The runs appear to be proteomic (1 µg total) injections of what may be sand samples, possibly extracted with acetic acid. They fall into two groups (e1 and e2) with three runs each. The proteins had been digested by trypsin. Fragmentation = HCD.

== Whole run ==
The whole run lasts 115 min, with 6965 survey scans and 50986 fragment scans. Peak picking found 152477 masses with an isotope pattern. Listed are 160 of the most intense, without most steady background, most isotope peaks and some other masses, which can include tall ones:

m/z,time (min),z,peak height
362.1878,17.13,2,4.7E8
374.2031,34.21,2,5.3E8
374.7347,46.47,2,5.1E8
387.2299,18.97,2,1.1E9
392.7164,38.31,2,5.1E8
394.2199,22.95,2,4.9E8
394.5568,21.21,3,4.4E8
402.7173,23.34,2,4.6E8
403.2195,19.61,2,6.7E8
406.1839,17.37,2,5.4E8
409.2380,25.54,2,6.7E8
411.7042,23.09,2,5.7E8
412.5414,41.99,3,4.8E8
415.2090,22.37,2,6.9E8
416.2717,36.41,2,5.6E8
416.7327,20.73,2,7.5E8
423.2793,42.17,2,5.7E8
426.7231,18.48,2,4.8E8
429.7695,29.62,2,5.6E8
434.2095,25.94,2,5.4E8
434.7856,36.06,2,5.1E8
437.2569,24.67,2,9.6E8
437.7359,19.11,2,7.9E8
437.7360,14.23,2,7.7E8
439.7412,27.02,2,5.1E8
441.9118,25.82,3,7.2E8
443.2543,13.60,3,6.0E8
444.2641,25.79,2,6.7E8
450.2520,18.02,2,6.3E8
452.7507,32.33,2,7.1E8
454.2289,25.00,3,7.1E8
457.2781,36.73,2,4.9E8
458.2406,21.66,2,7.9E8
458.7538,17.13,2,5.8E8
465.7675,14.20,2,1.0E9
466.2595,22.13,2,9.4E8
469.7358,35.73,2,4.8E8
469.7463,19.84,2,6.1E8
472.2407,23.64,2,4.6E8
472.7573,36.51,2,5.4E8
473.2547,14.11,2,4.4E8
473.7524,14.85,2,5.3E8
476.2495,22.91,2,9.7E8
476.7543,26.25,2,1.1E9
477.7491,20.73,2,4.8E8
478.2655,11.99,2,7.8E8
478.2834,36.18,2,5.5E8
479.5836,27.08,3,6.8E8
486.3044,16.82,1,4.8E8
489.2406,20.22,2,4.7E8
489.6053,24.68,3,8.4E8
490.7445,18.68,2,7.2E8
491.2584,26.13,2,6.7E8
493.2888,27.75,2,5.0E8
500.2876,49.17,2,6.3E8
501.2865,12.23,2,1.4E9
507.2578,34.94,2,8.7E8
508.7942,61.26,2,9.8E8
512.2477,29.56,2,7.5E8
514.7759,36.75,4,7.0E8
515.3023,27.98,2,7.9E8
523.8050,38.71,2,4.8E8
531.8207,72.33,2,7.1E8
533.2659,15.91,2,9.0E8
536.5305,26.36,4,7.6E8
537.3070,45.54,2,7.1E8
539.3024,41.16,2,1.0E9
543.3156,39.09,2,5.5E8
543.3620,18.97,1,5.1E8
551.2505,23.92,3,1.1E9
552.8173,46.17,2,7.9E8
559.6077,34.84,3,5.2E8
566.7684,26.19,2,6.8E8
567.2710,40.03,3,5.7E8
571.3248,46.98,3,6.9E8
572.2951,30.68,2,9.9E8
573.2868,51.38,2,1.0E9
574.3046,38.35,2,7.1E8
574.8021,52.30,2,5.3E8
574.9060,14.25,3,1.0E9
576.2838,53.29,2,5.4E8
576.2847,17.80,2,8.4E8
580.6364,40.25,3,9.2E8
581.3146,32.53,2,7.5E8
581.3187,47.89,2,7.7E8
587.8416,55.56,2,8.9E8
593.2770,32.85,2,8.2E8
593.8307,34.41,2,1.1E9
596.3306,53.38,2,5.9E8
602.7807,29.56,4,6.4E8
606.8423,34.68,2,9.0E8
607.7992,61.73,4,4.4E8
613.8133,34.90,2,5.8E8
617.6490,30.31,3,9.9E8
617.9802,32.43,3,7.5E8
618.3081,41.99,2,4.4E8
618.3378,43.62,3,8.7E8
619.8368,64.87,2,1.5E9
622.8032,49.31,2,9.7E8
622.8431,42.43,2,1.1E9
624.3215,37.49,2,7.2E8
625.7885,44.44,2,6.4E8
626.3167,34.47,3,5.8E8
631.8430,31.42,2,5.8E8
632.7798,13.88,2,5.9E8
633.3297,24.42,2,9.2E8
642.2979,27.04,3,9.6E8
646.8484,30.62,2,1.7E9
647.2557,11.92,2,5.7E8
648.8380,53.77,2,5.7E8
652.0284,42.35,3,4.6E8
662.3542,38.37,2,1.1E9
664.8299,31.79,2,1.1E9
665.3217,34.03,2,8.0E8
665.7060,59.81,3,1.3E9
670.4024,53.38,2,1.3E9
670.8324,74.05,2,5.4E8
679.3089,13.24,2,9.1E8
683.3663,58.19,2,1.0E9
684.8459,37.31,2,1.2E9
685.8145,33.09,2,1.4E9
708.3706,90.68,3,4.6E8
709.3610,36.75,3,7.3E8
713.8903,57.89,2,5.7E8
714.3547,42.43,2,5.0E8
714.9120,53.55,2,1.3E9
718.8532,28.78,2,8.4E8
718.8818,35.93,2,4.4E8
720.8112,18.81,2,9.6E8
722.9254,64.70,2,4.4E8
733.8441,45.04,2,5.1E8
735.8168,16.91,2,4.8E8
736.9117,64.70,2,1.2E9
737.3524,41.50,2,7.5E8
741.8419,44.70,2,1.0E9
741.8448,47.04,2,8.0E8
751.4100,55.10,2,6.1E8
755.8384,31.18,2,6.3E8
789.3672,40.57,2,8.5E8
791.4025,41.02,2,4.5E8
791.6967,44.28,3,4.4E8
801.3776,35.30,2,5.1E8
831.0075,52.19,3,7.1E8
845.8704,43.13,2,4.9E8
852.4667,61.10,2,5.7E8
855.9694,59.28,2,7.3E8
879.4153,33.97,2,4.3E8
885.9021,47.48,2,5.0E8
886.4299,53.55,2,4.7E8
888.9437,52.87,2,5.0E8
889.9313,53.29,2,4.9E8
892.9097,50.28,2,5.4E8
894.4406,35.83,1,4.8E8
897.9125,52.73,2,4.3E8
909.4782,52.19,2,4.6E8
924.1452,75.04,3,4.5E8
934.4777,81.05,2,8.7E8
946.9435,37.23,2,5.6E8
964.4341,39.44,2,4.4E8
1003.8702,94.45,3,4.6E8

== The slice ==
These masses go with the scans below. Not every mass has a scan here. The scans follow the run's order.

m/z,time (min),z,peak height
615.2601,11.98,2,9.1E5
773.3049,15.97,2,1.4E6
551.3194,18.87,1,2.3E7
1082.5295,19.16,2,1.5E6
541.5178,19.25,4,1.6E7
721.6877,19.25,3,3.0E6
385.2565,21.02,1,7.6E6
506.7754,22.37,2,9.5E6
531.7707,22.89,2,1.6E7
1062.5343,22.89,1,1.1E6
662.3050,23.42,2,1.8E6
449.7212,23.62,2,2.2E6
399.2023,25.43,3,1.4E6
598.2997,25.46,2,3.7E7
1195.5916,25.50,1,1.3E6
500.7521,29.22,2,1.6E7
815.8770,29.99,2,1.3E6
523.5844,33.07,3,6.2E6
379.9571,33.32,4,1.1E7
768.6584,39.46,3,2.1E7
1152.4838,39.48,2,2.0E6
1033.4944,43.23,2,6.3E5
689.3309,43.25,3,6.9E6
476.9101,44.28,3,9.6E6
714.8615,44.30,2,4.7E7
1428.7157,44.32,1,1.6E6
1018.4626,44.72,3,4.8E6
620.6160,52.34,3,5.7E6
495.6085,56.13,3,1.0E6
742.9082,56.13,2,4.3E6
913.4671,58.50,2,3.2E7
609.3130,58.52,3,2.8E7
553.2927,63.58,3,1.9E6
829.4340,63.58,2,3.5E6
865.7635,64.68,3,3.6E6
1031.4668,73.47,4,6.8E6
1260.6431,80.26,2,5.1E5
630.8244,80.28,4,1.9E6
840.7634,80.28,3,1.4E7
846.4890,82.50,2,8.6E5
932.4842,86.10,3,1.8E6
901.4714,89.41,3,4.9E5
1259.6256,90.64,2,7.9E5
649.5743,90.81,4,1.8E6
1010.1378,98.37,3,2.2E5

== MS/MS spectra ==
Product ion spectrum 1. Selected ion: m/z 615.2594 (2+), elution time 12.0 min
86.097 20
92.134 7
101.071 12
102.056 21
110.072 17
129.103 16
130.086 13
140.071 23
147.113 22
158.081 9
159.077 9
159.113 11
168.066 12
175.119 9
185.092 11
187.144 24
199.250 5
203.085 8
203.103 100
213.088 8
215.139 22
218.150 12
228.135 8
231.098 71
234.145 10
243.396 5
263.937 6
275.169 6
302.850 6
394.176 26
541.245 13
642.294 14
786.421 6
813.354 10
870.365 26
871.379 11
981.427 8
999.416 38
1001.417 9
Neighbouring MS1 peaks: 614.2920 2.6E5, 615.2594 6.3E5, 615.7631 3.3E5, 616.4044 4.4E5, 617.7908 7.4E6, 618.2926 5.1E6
Likeliest peptide: TEEGGNTFC[Carbamidomethyl]SK 0.99
Marked peaks: 102.056 (Imm-E); 129.103 (y1-H2O); 130.086 (y1-NH3); 147.113 (y1); 203.103 (a2); 213.088 (b2-H2O); 231.098 (b2); 234.145 (y2); 394.176 (y3); 541.245 (y4); 642.294 (y5); 813.354 (y7); 999.416 (y9)

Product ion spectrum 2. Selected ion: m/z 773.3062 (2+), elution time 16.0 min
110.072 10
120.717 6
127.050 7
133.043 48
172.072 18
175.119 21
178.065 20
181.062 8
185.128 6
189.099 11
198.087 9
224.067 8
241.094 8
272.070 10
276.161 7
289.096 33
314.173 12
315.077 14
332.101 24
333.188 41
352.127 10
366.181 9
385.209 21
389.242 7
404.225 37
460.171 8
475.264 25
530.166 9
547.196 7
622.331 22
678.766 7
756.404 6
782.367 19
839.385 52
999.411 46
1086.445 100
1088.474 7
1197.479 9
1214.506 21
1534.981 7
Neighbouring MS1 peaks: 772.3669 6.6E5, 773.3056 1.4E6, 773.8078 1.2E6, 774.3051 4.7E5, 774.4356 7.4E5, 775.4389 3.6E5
Likeliest peptide: GNC[Carbamidomethyl]QSC[Carbamidomethyl]GC[Carbamidomethyl]FAAGTR 0.99
Marked peaks: 133.043 (Imm-C(cam)); 172.072 (b2); 175.119 (y1); 289.096 (internal C[Carbamidomethyl]Q); 315.077 (b3-NH3); 332.101 (b3); 333.188 (y3); 404.225 (y4); 475.264 (y5); 530.166 (b5-NH3); 547.196 (b5); 622.331 (y6); 678.766 (y12-H2O^2); 782.367 (y7); 839.385 (y8); 999.411 (y9); 1086.445 (y10); 1197.479 (y11-NH3); 1214.506 (y11)

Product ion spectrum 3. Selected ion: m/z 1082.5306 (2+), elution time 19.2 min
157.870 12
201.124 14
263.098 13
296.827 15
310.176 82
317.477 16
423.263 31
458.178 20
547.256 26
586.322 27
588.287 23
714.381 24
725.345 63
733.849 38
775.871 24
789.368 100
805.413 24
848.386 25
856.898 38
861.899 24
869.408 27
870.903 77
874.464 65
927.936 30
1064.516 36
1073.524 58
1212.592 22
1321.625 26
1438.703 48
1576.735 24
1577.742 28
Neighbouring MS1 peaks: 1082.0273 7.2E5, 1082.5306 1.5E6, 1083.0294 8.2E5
Likeliest peptide: VTATNTHGSHSVEQQYIYK with an M+1 precursor 0.99
Marked peaks: 201.124 (b2); 310.176 (y2); 423.263 (y3); 547.256 (b11^2); 586.322 (y4); 588.287 (b6); 714.381 (y5); 725.345 (b7); 789.368 (b15^2); 861.899 (b16-H2O^2); 869.408 (b9); 870.903 (b16^2); 1073.524 (p-NH3^2); 1321.625 (b13); 1438.703 (y12); 1577.742 (b15)

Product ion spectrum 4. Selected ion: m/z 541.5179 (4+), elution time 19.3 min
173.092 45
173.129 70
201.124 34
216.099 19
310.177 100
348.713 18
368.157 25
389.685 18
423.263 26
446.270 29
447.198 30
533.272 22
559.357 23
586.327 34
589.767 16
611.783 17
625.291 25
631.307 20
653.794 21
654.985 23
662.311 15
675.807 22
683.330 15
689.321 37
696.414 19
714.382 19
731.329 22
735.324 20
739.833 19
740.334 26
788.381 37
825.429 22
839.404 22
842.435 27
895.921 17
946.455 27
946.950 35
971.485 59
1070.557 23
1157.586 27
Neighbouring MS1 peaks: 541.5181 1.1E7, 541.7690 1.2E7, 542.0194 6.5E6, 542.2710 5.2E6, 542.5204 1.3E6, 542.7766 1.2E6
Likeliest peptide: VTATNTHGSHSVEQQYIYK 0.99
Marked peaks: 173.092 (internal TA); 173.129 (a2); 201.124 (b2); 216.099 (internal TN); 310.177 (y2); 423.263 (y3); 533.272 (internal QQYI); 586.327 (y4); 631.307 (y16^3); 654.985 (y17^3); 714.382 (y5); 788.381 (y13^2); 825.429 (y6-NH3); 842.435 (y6); 895.921 (y15^2); 946.455 (y16^2); 946.950 (y16^2 iso1); 971.485 (y7); 1070.557 (y8); 1157.586 (y9)

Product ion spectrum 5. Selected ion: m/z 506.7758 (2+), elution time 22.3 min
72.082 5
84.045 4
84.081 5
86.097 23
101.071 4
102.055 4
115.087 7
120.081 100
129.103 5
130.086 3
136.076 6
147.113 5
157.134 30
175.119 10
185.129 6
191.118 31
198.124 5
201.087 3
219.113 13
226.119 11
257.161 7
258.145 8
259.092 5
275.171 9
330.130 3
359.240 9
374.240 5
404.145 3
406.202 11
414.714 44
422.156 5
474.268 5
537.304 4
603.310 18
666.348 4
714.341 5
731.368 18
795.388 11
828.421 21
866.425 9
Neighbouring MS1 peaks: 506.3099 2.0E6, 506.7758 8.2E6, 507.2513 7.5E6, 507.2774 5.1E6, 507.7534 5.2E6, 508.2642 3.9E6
Likeliest peptide: AIPQEDAIR 0.99
Marked peaks: 84.045 (Imm-E-H2O); 86.097 (Imm-L/I); 101.071 (Imm-Q); 102.055 (Imm-E); 157.134 (a2); 175.119 (y1); 185.129 (b2); 198.124 (internal PQ-CO); 226.119 (internal PQ); 359.240 (y3); 406.202 (y7-NH3^2); 414.714 (y7^2); 474.268 (y4); 603.310 (y5); 714.341 (y6-NH3); 731.368 (y6); 828.421 (y7)
Another precursor seems to contribute: FAEEYVQK, 2+, precursor 507.25. Ions: 147.113 (y1); 219.113 (b2); 275.171 (y2); 374.240 (y3); 537.304 (y4); 666.348 (y5); 795.388 (y6); 866.425 (y7)

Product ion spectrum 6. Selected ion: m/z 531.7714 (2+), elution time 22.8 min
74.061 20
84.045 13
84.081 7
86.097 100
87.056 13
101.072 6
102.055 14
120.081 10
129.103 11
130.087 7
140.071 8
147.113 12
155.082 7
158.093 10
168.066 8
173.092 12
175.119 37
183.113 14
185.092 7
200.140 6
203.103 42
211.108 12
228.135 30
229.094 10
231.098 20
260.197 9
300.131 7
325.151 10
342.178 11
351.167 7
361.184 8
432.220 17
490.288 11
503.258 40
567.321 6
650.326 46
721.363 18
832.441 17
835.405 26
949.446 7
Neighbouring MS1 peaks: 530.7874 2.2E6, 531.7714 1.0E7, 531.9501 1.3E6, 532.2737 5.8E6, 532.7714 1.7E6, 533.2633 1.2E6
Likeliest peptide: LNNAFAAADR 0.99
Marked peaks: 86.097 (Imm-L/I); 87.056 (Imm-N); 120.081 (Imm-F); 158.093 (y1-NH3); 175.119 (y1); 200.140 (a2); 211.108 (b2-NH3); 228.135 (b2); 229.094 (internal NN); 300.131 (internal NNA); 325.151 (b3-NH3); 342.178 (b3); 361.184 (y3); 432.220 (y4); 503.258 (y5); 650.326 (y6); 721.363 (y7); 835.405 (y8); 949.446 (y9)

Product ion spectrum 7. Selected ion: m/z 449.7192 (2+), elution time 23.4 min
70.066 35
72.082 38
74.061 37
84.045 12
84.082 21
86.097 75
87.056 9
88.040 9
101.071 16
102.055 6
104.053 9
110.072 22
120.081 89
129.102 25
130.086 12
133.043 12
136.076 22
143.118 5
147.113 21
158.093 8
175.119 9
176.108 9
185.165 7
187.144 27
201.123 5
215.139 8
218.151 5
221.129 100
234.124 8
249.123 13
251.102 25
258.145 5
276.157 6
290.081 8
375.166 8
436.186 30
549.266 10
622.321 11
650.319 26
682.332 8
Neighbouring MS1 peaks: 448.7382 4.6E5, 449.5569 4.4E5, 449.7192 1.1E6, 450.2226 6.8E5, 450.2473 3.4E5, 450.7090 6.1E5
Likeliest peptide: TFTIC[Carbamidomethyl]EK 0.90
Marked peaks: 74.061 (a1); 84.045 (Imm-E-H2O); 84.082 (Imm-K-NH3); 86.097 (Imm-L/I); 102.055 (Imm-E); 120.081 (Imm-F); 129.102 (y1-H2O); 130.086 (y1-NH3); 133.043 (Imm-C(cam)); 147.113 (y1); 187.144 (internal TI-CO); 215.139 (internal TI); 221.129 (a2); 249.123 (b2); 258.145 (y2-H2O); 276.157 (y2); 290.081 (internal C[Carbamidomethyl]E); 436.186 (y3); 549.266 (y4); 650.319 (y5)

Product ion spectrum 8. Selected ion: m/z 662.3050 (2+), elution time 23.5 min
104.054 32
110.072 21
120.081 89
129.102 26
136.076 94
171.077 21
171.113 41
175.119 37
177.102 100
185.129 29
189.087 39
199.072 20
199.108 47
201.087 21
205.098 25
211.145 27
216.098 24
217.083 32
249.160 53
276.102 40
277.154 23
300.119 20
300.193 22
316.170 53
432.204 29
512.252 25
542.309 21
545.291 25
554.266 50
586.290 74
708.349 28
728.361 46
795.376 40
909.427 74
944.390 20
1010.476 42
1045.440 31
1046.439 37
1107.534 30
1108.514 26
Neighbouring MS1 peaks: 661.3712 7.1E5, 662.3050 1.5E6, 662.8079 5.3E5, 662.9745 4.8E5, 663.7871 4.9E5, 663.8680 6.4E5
Likeliest peptide: SEPTNSYIRPC[Carbamidomethyl] 0.99
Marked peaks: 136.076 (Imm-Y); 189.087 (a2); 199.072 (b2-H2O); 217.083 (b2); 276.102 (y2); 432.204 (y3); 545.291 (y4); 554.266 (y9^2); 708.349 (y5); 795.376 (y6); 909.427 (y7); 1010.476 (y8); 1107.534 (y9)

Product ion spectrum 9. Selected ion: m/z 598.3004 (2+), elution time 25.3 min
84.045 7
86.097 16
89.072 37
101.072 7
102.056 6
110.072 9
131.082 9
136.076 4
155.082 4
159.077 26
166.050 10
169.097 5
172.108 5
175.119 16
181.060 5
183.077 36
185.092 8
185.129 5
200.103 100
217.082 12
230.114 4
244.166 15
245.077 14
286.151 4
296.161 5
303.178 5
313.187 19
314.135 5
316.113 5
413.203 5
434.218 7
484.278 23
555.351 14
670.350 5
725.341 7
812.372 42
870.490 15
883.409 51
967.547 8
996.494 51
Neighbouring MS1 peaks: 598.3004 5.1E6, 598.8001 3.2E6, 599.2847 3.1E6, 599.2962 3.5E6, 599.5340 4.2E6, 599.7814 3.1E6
Likeliest peptide: AQLASQYMQR 0.99
Marked peaks: 84.045 (Imm-Q-NH3); 86.097 (Imm-L/I); 101.072 (Imm-Q); 131.082 (internal AS-CO); 136.076 (Imm-Y); 159.077 (internal AS); 172.108 (a2); 175.119 (y1); 183.077 (b2-NH3); 185.129 (internal LA); 200.103 (b2); 286.151 (y2-NH3); 296.161 (b3-NH3); 303.178 (y2); 313.187 (b3); 434.218 (y3); 725.341 (y5); 812.372 (y6); 883.409 (y7); 996.494 (y8)

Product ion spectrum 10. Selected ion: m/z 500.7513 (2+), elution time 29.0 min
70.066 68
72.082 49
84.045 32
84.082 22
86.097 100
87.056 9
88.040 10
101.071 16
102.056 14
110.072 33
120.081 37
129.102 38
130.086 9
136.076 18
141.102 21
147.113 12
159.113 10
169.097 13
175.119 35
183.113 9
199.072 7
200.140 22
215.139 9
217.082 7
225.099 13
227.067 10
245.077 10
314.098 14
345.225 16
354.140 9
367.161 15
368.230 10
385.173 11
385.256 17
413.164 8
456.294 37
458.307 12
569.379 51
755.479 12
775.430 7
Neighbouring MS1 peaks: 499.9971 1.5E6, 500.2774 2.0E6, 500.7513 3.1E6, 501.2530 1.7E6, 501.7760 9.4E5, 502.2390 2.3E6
Likeliest peptide: unidentified

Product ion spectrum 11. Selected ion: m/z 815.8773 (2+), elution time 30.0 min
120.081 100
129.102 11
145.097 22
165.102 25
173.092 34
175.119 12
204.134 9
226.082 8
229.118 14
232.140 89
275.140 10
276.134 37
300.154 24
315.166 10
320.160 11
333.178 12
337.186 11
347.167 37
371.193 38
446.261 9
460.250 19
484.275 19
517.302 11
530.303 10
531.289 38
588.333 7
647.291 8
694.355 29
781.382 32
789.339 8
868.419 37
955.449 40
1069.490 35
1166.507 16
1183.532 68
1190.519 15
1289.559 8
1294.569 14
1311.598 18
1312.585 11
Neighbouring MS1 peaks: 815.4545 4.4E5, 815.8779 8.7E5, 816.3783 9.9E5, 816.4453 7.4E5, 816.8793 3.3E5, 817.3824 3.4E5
Likeliest peptide: TAFQNNSSSYAIDGR 0.99
Marked peaks: 120.081 (Imm-F); 145.097 (a2); 173.092 (b2); 175.119 (y1); 229.118 (internal ID); 232.140 (y2); 276.134 (internal FQ); 300.154 (internal AID); 320.160 (b3); 347.167 (y3); 460.250 (y4); 531.289 (y5); 647.291 (y12-H2O^2); 694.355 (y6); 781.382 (y7); 868.419 (y8); 955.449 (y9); 1069.490 (y10); 1166.507 (y11-NH3); 1183.532 (y11); 1294.569 (y12-NH3); 1311.598 (y12)

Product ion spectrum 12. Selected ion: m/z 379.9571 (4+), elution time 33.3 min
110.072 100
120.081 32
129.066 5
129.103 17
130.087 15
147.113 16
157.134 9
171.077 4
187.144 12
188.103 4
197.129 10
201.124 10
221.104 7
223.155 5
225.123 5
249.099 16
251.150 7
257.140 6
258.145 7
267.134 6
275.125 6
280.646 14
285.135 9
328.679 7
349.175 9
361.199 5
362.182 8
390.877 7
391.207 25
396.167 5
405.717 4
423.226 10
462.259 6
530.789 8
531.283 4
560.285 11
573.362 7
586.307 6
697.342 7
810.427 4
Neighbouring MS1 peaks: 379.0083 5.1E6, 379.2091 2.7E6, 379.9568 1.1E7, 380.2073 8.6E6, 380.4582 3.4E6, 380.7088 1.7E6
Likeliest peptide: NTIQHLIHHFEK 0.99
Marked peaks: 110.072 (Imm-H); 120.081 (Imm-F); 129.103 (y1-H2O); 130.087 (y1-NH3); 147.113 (y1); 188.103 (a2); 223.155 (internal HL-CO); 251.150 (internal HL); 257.140 (internal HF-CO); 258.145 (y2-H2O); 275.125 (internal HH); 280.646 (y4^2); 285.135 (internal HF); 349.175 (y5^2); 405.717 (y6^2); 423.226 (y3); 462.259 (y7^2); 530.789 (y8^2); 560.285 (y4); 586.307 (y9-NH3^2); 697.342 (y5); 810.427 (y6)

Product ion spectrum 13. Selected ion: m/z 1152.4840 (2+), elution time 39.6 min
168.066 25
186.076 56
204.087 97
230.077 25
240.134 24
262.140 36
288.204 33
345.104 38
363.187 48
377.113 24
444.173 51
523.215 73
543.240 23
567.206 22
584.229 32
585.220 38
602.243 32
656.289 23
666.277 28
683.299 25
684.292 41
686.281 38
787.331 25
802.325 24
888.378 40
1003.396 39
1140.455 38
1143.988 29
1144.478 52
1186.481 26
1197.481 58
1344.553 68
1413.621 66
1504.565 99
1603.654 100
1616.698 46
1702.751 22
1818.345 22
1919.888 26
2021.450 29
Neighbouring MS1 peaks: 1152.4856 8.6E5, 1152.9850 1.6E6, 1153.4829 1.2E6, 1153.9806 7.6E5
Likeliest peptide: GTVDNDVVC[Carbamidomethyl]FGHDTTYC[Carbamidomethyl]TDK 0.99
Marked peaks: 230.077 (internal DN); 240.134 (b3-H2O); 262.140 (y2); 345.104 (internal DND); 363.187 (y3); 377.113 (internal C[Carbamidomethyl]TD); 444.173 (internal VDND); 523.215 (y4); 584.229 (b6-H2O); 585.220 (b6-NH3); 602.243 (b6); 683.299 (b7-H2O); 684.292 (b7-NH3); 686.281 (y5); 787.331 (y6); 802.325 (y13^2); 888.378 (y7); 1003.396 (y8); 1140.455 (y9); 1143.988 (p-NH3^2); 1197.481 (y10); 1344.553 (y11); 1504.565 (y12); 1603.654 (y13); 1702.751 (y14)

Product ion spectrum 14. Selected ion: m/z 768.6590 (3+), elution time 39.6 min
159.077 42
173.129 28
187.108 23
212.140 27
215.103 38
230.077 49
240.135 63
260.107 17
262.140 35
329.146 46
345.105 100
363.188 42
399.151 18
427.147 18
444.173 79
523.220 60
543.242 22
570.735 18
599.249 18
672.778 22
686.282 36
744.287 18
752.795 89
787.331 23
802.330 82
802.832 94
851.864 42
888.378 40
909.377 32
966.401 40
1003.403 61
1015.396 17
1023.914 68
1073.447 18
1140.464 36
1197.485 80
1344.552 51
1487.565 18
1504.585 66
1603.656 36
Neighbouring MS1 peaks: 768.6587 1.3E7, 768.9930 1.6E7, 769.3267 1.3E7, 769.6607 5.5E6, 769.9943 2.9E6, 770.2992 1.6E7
Same neutral mass as scan 13, in a different charge state and at about the same time. Shared peaks include that scan's y7, y8, y9, y10, y11, y12, y13 and y13^2.
Likeliest peptide: GTVDNDVVC[Carbamidomethyl]FGHDTTYC[Carbamidomethyl]TDK 0.99
Marked peaks: 159.077 (b2); 187.108 (internal VD-CO); 215.103 (internal VD); 230.077 (internal DN); 240.135 (b3-H2O); 260.107 (internal VC[Carbamidomethyl]); 262.140 (y2); 329.146 (internal VDN); 345.105 (internal DND); 363.188 (y3); 444.173 (internal VDND); 523.220 (y4); 570.735 (y9^2); 599.249 (y10^2); 672.778 (y11^2); 686.282 (y5); 744.287 (y12-NH3^2); 752.795 (y12^2); 787.331 (y6); 802.330 (y13^2); 802.832 (y13^2 iso1); 851.864 (y14^2); 888.378 (y7); 909.377 (y15^2); 966.401 (y16^2); 1003.403 (y8); 1015.396 (y17-NH3^2); 1023.914 (y17^2); 1073.447 (y18^2); 1140.464 (y9); 1197.485 (y10); 1344.552 (y11); 1487.565 (y12-NH3); 1504.585 (y12); 1603.656 (y13)

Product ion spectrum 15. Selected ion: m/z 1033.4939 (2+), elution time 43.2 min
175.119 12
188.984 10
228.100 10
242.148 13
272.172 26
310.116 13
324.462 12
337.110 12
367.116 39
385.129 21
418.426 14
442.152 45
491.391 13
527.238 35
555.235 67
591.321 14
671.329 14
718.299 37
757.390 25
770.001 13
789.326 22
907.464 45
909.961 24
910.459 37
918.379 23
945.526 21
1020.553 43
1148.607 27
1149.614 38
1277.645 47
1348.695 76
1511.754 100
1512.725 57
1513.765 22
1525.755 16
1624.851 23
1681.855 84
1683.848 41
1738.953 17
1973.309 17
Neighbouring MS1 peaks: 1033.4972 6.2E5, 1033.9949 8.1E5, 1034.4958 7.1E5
Likeliest peptide: C[Carbamidomethyl]SHGLYAEQLSGTAFTAPR 0.99
Marked peaks: 175.119 (y1); 272.172 (y2); 367.116 (b3-H2O); 385.129 (b3); 442.152 (b4); 527.238 (a5); 555.235 (b5); 591.321 (y5); 718.299 (b6); 907.464 (y9); 909.961 (y17^2); 910.459 (y17^2 iso1); 918.379 (b8); 1020.553 (y10); 1148.607 (y11); 1149.614 (y11 iso1); 1277.645 (y12); 1348.695 (y13); 1511.754 (y14); 1681.855 (y16)

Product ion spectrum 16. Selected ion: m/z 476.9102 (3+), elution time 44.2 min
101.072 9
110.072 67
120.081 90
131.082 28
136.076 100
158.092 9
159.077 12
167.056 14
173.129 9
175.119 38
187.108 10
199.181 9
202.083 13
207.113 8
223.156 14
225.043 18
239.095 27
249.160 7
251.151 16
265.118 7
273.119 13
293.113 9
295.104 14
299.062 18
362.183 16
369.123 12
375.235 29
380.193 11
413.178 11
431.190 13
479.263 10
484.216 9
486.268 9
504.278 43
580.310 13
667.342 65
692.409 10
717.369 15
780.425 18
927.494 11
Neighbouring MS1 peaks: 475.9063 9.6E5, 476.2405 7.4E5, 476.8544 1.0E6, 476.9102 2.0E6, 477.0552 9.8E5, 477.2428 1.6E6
Likeliest peptide: SASNAAFLYETVR 0.99
Marked peaks: 120.081 (Imm-F); 131.082 (a2); 136.076 (Imm-Y); 158.092 (y1-NH3); 159.077 (b2); 175.119 (y1); 202.083 (internal SN); 265.118 (internal YE-CO); 273.119 (internal ASN); 293.113 (internal YE); 375.235 (y3); 413.178 (b5-H2O); 431.190 (b5); 484.216 (b6-H2O); 486.268 (y4-H2O); 504.278 (y4); 667.342 (y5); 780.425 (y6); 927.494 (y7)

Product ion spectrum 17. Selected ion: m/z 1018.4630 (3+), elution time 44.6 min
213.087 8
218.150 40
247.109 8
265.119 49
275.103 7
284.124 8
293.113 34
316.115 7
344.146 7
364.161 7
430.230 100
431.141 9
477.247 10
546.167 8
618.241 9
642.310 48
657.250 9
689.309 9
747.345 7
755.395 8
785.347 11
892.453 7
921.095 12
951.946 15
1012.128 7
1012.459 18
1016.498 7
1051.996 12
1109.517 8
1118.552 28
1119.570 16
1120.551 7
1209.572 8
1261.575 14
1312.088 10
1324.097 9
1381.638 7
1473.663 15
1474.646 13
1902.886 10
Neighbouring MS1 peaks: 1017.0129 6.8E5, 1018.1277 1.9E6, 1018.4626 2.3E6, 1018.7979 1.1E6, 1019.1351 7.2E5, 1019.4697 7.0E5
Likeliest peptide: EYIDDAEDAKPEDWEKPEHIPDPDAK with an M+1 precursor 0.90
Marked peaks: 213.087 (internal PD); 218.150 (y2); 265.119 (a2); 275.103 (b2-H2O); 284.124 (internal PDA); 293.113 (b2); 316.115 (internal DAE); 344.146 (internal IDD); 364.161 (internal PEH); 430.230 (y4); 431.141 (internal DDAE); 477.247 (internal PEHI); 618.241 (b5-H2O); 642.310 (y6); 657.250 (internal PEDWE); 755.395 (y7); 785.347 (internal PEDWEK); 892.453 (y8); 951.946 (y16^2); 1012.128 (p-H2O^3); 1012.459 (p-NH3^3); 1118.552 (y10); 1312.088 (b22^2); 1324.097 (y23^2); 1902.886 (y16)

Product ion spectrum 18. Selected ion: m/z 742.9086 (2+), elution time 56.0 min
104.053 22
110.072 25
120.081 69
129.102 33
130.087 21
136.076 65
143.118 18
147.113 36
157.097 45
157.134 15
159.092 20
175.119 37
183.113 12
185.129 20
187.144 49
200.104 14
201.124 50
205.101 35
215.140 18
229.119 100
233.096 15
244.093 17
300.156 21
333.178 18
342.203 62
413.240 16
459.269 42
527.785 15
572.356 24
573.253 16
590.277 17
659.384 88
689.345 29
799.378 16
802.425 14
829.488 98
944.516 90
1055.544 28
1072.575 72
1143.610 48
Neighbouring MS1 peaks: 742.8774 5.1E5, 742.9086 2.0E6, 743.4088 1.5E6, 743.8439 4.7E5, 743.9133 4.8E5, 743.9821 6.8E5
Likeliest peptide: IDLAQDGLSIANVR 0.99
Marked peaks: 157.134 (internal LA-CO); 175.119 (y1); 185.129 (internal LA); 200.104 (internal AQ); 201.124 (a2); 229.119 (b2); 244.093 (internal QD); 300.156 (internal DLA); 342.203 (b3); 413.240 (b4); 459.269 (y4); 527.785 (y10-H2O^2); 572.356 (y5); 659.384 (y6); 829.488 (y8); 944.516 (y9); 1055.544 (y10-NH3); 1072.575 (y10); 1143.610 (y11)

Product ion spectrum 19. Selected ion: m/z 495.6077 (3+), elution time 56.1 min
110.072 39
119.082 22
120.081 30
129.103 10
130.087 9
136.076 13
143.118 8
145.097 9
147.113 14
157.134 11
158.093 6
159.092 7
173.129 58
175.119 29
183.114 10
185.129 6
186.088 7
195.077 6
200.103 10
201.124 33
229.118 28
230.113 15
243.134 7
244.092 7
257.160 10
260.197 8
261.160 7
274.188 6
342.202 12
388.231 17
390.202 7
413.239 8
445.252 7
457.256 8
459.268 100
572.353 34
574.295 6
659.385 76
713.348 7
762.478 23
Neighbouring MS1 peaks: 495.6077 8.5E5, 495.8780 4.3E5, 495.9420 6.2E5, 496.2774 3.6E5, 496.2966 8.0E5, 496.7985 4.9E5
The same neutral mass as scan 18, in a different charge state and at about the same time. Recurring here: scan 18's b2, b3, b4, y1, y4, y5 and y6.
Likeliest peptide: IDLAQDGLSIANVR 0.99
Marked peaks: 157.134 (internal LA-CO); 158.093 (y1-NH3); 175.119 (y1); 185.129 (internal LA); 186.088 (internal AN); 200.103 (internal AQ); 201.124 (a2); 229.118 (b2); 244.092 (internal QD); 257.160 (y2-NH3); 274.188 (y2); 342.202 (b3); 388.231 (y3); 413.239 (b4); 459.268 (y4); 572.353 (y5); 659.385 (y6); 713.348 (b7)

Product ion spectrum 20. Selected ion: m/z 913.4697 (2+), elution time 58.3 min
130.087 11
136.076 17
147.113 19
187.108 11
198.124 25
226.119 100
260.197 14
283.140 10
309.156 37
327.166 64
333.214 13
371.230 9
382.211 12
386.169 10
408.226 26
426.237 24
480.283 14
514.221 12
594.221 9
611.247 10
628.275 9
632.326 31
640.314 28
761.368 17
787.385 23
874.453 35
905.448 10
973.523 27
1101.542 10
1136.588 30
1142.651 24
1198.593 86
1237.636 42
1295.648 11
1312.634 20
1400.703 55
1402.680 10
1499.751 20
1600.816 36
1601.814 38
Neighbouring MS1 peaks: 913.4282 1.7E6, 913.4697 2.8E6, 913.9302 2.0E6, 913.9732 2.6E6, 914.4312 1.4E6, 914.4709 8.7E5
Likeliest peptide: PQTVYTYVLENEELK 0.99
Marked peaks: 130.087 (y1-NH3); 136.076 (Imm-Y); 147.113 (y1); 198.124 (a2); 226.119 (b2); 260.197 (y2); 309.156 (b3-H2O); 327.166 (b3); 371.230 (y3-H2O); 408.226 (b4-H2O); 426.237 (b4); 632.326 (y5); 761.368 (y6); 874.453 (y7); 973.523 (y8); 1136.588 (y9); 1237.636 (y10); 1400.703 (y11); 1499.751 (y12); 1600.816 (y13); 1601.814 (y13 iso1)

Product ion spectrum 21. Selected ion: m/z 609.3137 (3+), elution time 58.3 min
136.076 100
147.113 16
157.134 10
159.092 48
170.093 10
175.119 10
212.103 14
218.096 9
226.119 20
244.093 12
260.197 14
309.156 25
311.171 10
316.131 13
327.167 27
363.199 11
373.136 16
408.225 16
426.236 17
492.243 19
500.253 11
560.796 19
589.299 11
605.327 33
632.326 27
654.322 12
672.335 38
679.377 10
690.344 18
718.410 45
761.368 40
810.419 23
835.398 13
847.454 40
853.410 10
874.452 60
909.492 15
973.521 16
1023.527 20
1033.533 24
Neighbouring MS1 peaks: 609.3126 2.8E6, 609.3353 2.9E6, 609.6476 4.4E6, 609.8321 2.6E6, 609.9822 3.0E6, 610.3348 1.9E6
Same neutral mass as scan 20, in a different charge state and at about the same time. Shared peaks include scan 20's b3, b4, y1, y2, y5, y6, y7 and y8.
Likeliest peptide: PQTVYTYVLENEELK 0.99
Marked peaks: 136.076 (Imm-Y); 147.113 (y1); 226.119 (b2); 244.093 (internal EN); 260.197 (y2); 309.156 (b3-H2O); 327.167 (b3); 373.136 (internal ENE); 408.225 (b4-H2O); 426.236 (b4); 492.243 (internal QTVY); 589.299 (b5); 632.326 (y5); 672.335 (b6-H2O); 690.344 (b6); 761.368 (y6); 835.398 (b7-H2O); 853.410 (b7); 874.452 (y7); 973.521 (y8)

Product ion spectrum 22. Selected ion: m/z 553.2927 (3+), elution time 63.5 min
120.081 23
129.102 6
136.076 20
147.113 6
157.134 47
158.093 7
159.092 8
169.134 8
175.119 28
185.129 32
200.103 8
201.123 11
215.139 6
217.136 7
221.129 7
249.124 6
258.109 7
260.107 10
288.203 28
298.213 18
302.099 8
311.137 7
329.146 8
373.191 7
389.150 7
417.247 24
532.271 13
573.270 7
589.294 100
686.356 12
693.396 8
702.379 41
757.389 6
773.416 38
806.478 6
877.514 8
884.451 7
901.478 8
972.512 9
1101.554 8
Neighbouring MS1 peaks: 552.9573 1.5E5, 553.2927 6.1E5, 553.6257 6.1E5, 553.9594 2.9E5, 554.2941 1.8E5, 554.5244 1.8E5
Likeliest peptide: AILMQEAQALGDEIR 0.99
Marked peaks: 157.134 (a2); 158.093 (y1-NH3); 175.119 (y1); 185.129 (b2); 200.103 (internal AQ); 258.109 (internal QE); 260.107 (internal MQ); 288.203 (y2); 298.213 (b3); 302.099 (internal GDE); 311.137 (internal QEA-H2O); 329.146 (internal QEA); 373.191 (internal LMQ); 389.150 (internal MQE); 417.247 (y3); 532.271 (y4); 589.294 (y5); 686.356 (b6); 702.379 (y6); 757.389 (b7); 773.416 (y7); 884.451 (y8-NH3); 901.478 (y8); 972.512 (y9); 1101.554 (y10)

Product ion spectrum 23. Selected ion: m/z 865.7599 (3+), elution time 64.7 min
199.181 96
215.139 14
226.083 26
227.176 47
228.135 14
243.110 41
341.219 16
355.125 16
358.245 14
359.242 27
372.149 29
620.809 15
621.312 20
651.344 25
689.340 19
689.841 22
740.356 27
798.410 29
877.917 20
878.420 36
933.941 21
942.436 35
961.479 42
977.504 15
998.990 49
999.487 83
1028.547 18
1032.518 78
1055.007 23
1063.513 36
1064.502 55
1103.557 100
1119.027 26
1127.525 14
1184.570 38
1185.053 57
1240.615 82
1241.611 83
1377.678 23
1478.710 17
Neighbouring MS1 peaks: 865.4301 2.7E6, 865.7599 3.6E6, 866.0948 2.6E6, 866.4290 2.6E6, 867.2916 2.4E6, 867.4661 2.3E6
Likeliest peptide: LLNQELEFETHHAAYFYEAIR with an M+1 precursor 0.55; LLNQ[Deamidated]ELEFETHHAAYFYEAIR 0.15; LLN[Deamidated]QELEFETHHAAYFYEAIR 0.15
Marked peaks, taking the likeliest candidate: 199.181 (a2); 227.176 (b2); 228.135 (internal LN); 243.110 (internal NQ); 341.219 (b3); 359.242 (y3); 372.149 (internal NQE); 620.809 (y10^2); 621.312 (y10^2 iso1); 651.344 (y5); 689.340 (y11^2); 689.841 (y11^2 iso1); 798.410 (y6); 877.917 (y14^2); 878.420 (y14^2 iso1); 933.941 (y15-NH3^2); 942.436 (y15^2); 961.479 (y7); 998.990 (y16^2); 999.487 (y16^2 iso1); 1032.518 (y8); 1055.007 (y17-NH3^2); 1063.513 (y17^2); 1103.557 (y9); 1119.027 (y18-NH3^2); 1127.525 (y18^2); 1184.570 (y19^2); 1240.615 (y10); 1241.611 (y10 iso1); 1377.678 (y11); 1478.710 (y12)

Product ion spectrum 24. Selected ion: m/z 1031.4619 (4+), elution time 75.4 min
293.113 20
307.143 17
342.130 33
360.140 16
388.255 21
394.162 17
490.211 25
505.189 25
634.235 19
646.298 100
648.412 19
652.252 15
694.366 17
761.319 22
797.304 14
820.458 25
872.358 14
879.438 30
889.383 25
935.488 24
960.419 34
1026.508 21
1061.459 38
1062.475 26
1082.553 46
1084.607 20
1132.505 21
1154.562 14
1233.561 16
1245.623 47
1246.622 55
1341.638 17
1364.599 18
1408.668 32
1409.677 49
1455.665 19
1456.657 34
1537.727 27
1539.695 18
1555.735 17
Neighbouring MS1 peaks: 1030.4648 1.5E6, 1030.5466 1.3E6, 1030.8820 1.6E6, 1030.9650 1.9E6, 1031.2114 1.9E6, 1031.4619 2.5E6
Likeliest peptide: TLTTC[Carbamidomethyl]VESTYVNYQQETSAAMNTYMTATAQDPNGAC[Carbamidomethyl]K with an M+2 precursor 0.80; other 0.20
Marked peaks: 307.143 (y2); 646.298 (y6); 761.319 (y7); 872.358 (y8-NH3); 889.383 (y8); 960.419 (y9); 1061.459 (y10); 1132.505 (y11); 1233.561 (y12); 1364.599 (y13)

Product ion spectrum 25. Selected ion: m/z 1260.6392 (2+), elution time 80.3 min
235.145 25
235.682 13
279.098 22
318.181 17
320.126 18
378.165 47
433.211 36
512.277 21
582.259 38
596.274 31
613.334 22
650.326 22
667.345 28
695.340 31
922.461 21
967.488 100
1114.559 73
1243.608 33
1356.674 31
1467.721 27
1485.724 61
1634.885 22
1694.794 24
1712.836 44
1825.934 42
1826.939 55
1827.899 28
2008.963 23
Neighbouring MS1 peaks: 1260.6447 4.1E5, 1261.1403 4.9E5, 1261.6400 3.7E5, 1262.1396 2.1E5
Likeliest peptide: VYDFGILNLELEFPQETHDLK 0.99
Marked peaks: 235.145 (a2); 279.098 (internal YD); 318.181 (internal FGI); 320.126 (internal DFG); 378.165 (b3); 433.211 (internal DFGI); 512.277 (y4); 582.259 (b5); 613.334 (y5); 667.345 (a6); 695.340 (b6); 922.461 (b8); 967.488 (y8); 1114.559 (y9); 1243.608 (y10); 1356.674 (y11); 1467.721 (y12-H2O); 1485.724 (y12); 1712.836 (y14); 1825.934 (y15); 1826.939 (y15 iso1); 2008.963 (b17)

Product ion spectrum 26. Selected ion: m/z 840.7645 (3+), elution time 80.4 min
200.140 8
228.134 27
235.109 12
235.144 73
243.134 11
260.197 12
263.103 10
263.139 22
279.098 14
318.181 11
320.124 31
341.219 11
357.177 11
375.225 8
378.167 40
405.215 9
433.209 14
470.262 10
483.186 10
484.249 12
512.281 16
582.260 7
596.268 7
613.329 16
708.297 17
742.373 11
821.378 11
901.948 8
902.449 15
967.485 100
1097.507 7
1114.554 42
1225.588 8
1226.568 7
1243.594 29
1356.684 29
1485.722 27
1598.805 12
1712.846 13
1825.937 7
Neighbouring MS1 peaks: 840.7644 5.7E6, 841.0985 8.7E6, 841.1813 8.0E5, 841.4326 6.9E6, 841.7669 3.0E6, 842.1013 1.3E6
Same neutral mass as scan 25, in a different charge state and at about the same time. Shared peaks include scan 25's y5, y8, y9, y10, y11, y12, y14 and y15.
Likeliest peptide: VYDFGILNLELEFPQETHDLK 0.99
Marked peaks: 200.140 (internal LN-CO); 228.134 (internal LN); 235.109 (internal DF-CO); 235.144 (a2); 243.134 (internal LE); 260.197 (y2); 263.103 (internal DF); 263.139 (b2); 279.098 (internal YD); 318.181 (internal FGI); 320.124 (internal DFG); 341.219 (internal ILN); 357.177 (internal NLE); 375.225 (y3); 378.167 (b3); 433.209 (internal DFGI); 470.262 (internal LNLE); 483.186 (internal YDFG); 484.249 (y8^2); 512.281 (y4); 582.260 (b5); 613.329 (y5); 708.297 (internal PQETHD); 742.373 (y6); 967.485 (y8); 1114.554 (y9); 1225.588 (y10-H2O); 1226.568 (y10-NH3); 1243.594 (y10); 1356.684 (y11); 1485.722 (y12); 1598.805 (y13); 1712.846 (y14); 1825.937 (y15)

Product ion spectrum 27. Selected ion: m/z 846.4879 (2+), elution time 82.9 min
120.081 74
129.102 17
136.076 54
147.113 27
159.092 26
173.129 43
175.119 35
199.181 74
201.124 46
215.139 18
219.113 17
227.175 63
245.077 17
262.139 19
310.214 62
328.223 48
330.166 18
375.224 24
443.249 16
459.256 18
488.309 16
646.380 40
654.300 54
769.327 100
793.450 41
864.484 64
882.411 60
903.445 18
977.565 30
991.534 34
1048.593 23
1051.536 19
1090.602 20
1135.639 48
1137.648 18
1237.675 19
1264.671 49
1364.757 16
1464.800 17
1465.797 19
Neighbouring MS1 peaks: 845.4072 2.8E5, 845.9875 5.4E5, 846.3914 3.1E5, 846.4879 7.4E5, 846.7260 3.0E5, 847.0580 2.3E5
Likeliest peptide: unknown
A peptide near this m/z would explain some peaks: LLTVESAIAFGTLLDK, 2+, precursor 845.99. Ions: 147.113 (y1); 227.175 (b2); 262.139 (y2); 328.223 (b3); 375.224 (y3); 488.309 (y4); 646.380 (y6); 793.450 (y7); 864.484 (y8); 977.565 (y9); 1135.639 (y11); 1264.671 (y12); 1464.800 (y14)

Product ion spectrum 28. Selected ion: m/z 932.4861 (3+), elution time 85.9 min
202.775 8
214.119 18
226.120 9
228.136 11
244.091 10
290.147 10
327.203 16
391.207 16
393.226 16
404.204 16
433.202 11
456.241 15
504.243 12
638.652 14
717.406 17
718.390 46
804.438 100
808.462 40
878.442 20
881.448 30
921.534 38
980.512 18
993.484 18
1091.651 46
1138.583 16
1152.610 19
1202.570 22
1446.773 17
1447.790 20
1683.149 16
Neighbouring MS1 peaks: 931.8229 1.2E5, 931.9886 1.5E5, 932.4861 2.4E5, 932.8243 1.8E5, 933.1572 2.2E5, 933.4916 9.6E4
Likeliest peptide: NVLETQSVDGGSTSDTIGLISFVQSLK 0.60; other 0.40
Marked peaks: 214.119 (b2); 327.203 (b3); 456.241 (b4); 808.462 (y7); 921.534 (y8); 1091.651 (y10)

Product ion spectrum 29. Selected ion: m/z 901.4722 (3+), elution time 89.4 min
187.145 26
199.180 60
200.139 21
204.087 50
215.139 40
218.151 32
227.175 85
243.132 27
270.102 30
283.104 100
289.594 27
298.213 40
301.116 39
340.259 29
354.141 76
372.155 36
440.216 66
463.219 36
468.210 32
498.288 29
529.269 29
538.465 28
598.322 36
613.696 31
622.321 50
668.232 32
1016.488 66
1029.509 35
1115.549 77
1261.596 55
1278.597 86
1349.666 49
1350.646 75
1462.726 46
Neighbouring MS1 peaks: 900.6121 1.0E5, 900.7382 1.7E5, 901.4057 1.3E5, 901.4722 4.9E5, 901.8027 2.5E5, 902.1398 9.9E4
Likeliest peptide: EGNALILIASEQLAYVNFLDNHEK with an M+1 precursor 0.90
Marked peaks: 199.180 (internal LI-CO); 227.175 (internal LI); 283.104 (b3-H2O); 298.213 (internal ALI); 301.116 (b3); 340.259 (internal LIL); 354.141 (b4-H2O); 372.155 (b4); 468.210 (b5-NH3); 598.322 (b6); 1016.488 (y8); 1115.549 (y9); 1261.596 (y10-NH3); 1278.597 (y10); 1349.666 (y11); 1462.726 (y12)

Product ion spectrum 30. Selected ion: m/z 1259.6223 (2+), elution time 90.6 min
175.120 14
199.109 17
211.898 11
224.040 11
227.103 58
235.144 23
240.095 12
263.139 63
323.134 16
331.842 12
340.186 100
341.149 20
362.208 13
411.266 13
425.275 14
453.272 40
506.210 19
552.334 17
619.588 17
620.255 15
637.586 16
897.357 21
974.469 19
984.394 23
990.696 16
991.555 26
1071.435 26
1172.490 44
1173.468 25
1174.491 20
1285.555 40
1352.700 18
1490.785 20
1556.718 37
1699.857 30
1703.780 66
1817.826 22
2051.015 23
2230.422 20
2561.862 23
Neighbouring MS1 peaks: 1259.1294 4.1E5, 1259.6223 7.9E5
Likeliest peptide: VYVPELIFGTLLTSSNYNDDEK with an M+1 precursor 0.99
Marked peaks: 235.144 (a2); 263.139 (b2); 340.186 (internal PEL); 362.208 (b3); 453.272 (internal PELI); 506.210 (y4); 620.255 (y5); 897.357 (y7); 984.394 (y8); 1071.435 (y9); 1285.555 (y11); 1556.718 (y14); 1703.780 (y15)

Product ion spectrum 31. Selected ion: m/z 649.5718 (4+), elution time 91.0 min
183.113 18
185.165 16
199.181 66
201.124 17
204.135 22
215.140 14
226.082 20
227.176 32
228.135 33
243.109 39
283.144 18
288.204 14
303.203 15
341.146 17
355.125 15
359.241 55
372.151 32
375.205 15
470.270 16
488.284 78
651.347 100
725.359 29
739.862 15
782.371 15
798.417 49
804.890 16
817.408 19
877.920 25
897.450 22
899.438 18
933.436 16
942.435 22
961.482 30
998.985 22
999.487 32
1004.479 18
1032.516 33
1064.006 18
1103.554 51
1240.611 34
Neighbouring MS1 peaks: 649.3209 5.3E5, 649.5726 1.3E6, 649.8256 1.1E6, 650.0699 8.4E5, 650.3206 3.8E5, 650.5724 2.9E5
Likeliest peptide: LLNQELEFETHHAAYFYEAIR with an M+1 precursor 0.50; LLN[Deamidated]QELEFETHHAAYFYEAIR 0.30; LLNQ[Deamidated]ELEFETHHAAYFYEAIR 0.05
Marked peaks, taking the likeliest candidate: 199.181 (a2); 227.176 (b2); 228.135 (internal LN); 243.109 (internal NQ); 288.204 (y2); 359.241 (y3); 372.151 (internal NQE); 470.270 (y4-H2O); 488.284 (y4); 651.347 (y5); 739.862 (y12^2); 798.417 (y6); 817.408 (b14^2); 877.920 (y14^2); 933.436 (y15-H2O^2); 942.435 (y15^2); 961.482 (y7); 998.985 (y16^2); 999.487 (y16^2 iso1); 1032.516 (y8); 1103.554 (y9); 1240.611 (y10)

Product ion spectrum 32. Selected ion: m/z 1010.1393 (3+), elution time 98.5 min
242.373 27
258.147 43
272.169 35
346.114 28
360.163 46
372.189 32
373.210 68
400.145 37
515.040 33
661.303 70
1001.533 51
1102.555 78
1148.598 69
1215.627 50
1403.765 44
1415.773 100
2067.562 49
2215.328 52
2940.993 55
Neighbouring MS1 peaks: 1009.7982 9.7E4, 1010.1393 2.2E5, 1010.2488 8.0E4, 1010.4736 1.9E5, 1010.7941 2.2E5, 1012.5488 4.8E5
Likeliest peptide: DIADGNYATTMGLDGWMLGVLTAGAC[Carbamidomethyl]PEK with an M+1 precursor 0.60; other 0.40
Marked peaks: 258.147 (y2-H2O); 373.210 (y3); 661.303 (y6); 1102.555 (y11); 1215.627 (y12)

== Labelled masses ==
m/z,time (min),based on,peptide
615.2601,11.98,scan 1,TEEGGNTFC[Carbamidomethyl]SK
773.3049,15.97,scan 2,GNC[Carbamidomethyl]QSC[Carbamidomethyl]GC[Carbamidomethyl]FAAGTR
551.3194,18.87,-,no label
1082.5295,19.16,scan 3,VTATNTHGSHSVEQQYIYK with an M+1 precursor
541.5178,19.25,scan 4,VTATNTHGSHSVEQQYIYK
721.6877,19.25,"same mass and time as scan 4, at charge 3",VTATNTHGSHSVEQQYIYK
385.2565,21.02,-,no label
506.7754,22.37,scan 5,AIPQEDAIR
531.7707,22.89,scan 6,LNNAFAAADR
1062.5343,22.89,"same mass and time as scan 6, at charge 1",LNNAFAAADR
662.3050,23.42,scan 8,SEPTNSYIRPC[Carbamidomethyl]
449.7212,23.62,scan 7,TFTIC[Carbamidomethyl]EK
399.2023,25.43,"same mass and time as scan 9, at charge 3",AQLASQYMQR
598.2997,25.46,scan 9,AQLASQYMQR
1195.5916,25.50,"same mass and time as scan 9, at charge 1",AQLASQYMQR
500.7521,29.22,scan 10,no label
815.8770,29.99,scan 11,TAFQNNSSSYAIDGR
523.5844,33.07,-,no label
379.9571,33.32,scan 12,NTIQHLIHHFEK
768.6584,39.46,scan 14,GTVDNDVVC[Carbamidomethyl]FGHDTTYC[Carbamidomethyl]TDK
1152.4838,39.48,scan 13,GTVDNDVVC[Carbamidomethyl]FGHDTTYC[Carbamidomethyl]TDK
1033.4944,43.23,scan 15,C[Carbamidomethyl]SHGLYAEQLSGTAFTAPR
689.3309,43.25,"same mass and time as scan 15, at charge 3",C[Carbamidomethyl]SHGLYAEQLSGTAFTAPR
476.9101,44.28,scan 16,SASNAAFLYETVR
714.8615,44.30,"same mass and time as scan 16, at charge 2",SASNAAFLYETVR
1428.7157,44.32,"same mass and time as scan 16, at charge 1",SASNAAFLYETVR
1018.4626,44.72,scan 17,EYIDDAEDAKPEDWEKPEHIPDPDAK with an M+1 precursor
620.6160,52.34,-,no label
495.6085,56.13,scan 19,IDLAQDGLSIANVR
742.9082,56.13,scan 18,IDLAQDGLSIANVR
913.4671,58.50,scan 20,PQTVYTYVLENEELK
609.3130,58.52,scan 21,PQTVYTYVLENEELK
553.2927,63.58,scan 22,AILMQEAQALGDEIR
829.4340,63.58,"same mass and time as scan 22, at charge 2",AILMQEAQALGDEIR
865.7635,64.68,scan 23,LLNQELEFETHHAAYFYEAIR with an M+1 precursor (modification uncertain)
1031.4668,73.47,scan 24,TLTTC[Carbamidomethyl]VESTYVNYQQETSAAMNTYMTATAQDPNGAC[Carbamidomethyl]K with an M+2 precursor (uncertain)
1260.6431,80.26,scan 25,VYDFGILNLELEFPQETHDLK
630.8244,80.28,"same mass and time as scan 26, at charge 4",VYDFGILNLELEFPQETHDLK
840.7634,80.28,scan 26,VYDFGILNLELEFPQETHDLK
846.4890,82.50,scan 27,no label
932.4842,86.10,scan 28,NVLETQSVDGGSTSDTIGLISFVQSLK (uncertain)
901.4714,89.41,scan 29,EGNALILIASEQLAYVNFLDNHEK with an M+1 precursor
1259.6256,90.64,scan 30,VYVPELIFGTLLTSSNYNDDEK with an M+1 precursor
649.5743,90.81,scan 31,LLNQELEFETHHAAYFYEAIR with an M+1 precursor (modification uncertain)
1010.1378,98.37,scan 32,DIADGNYATTMGLDGWMLGVLTAGAC[Carbamidomethyl]PEK with an M+1 precursor (uncertain)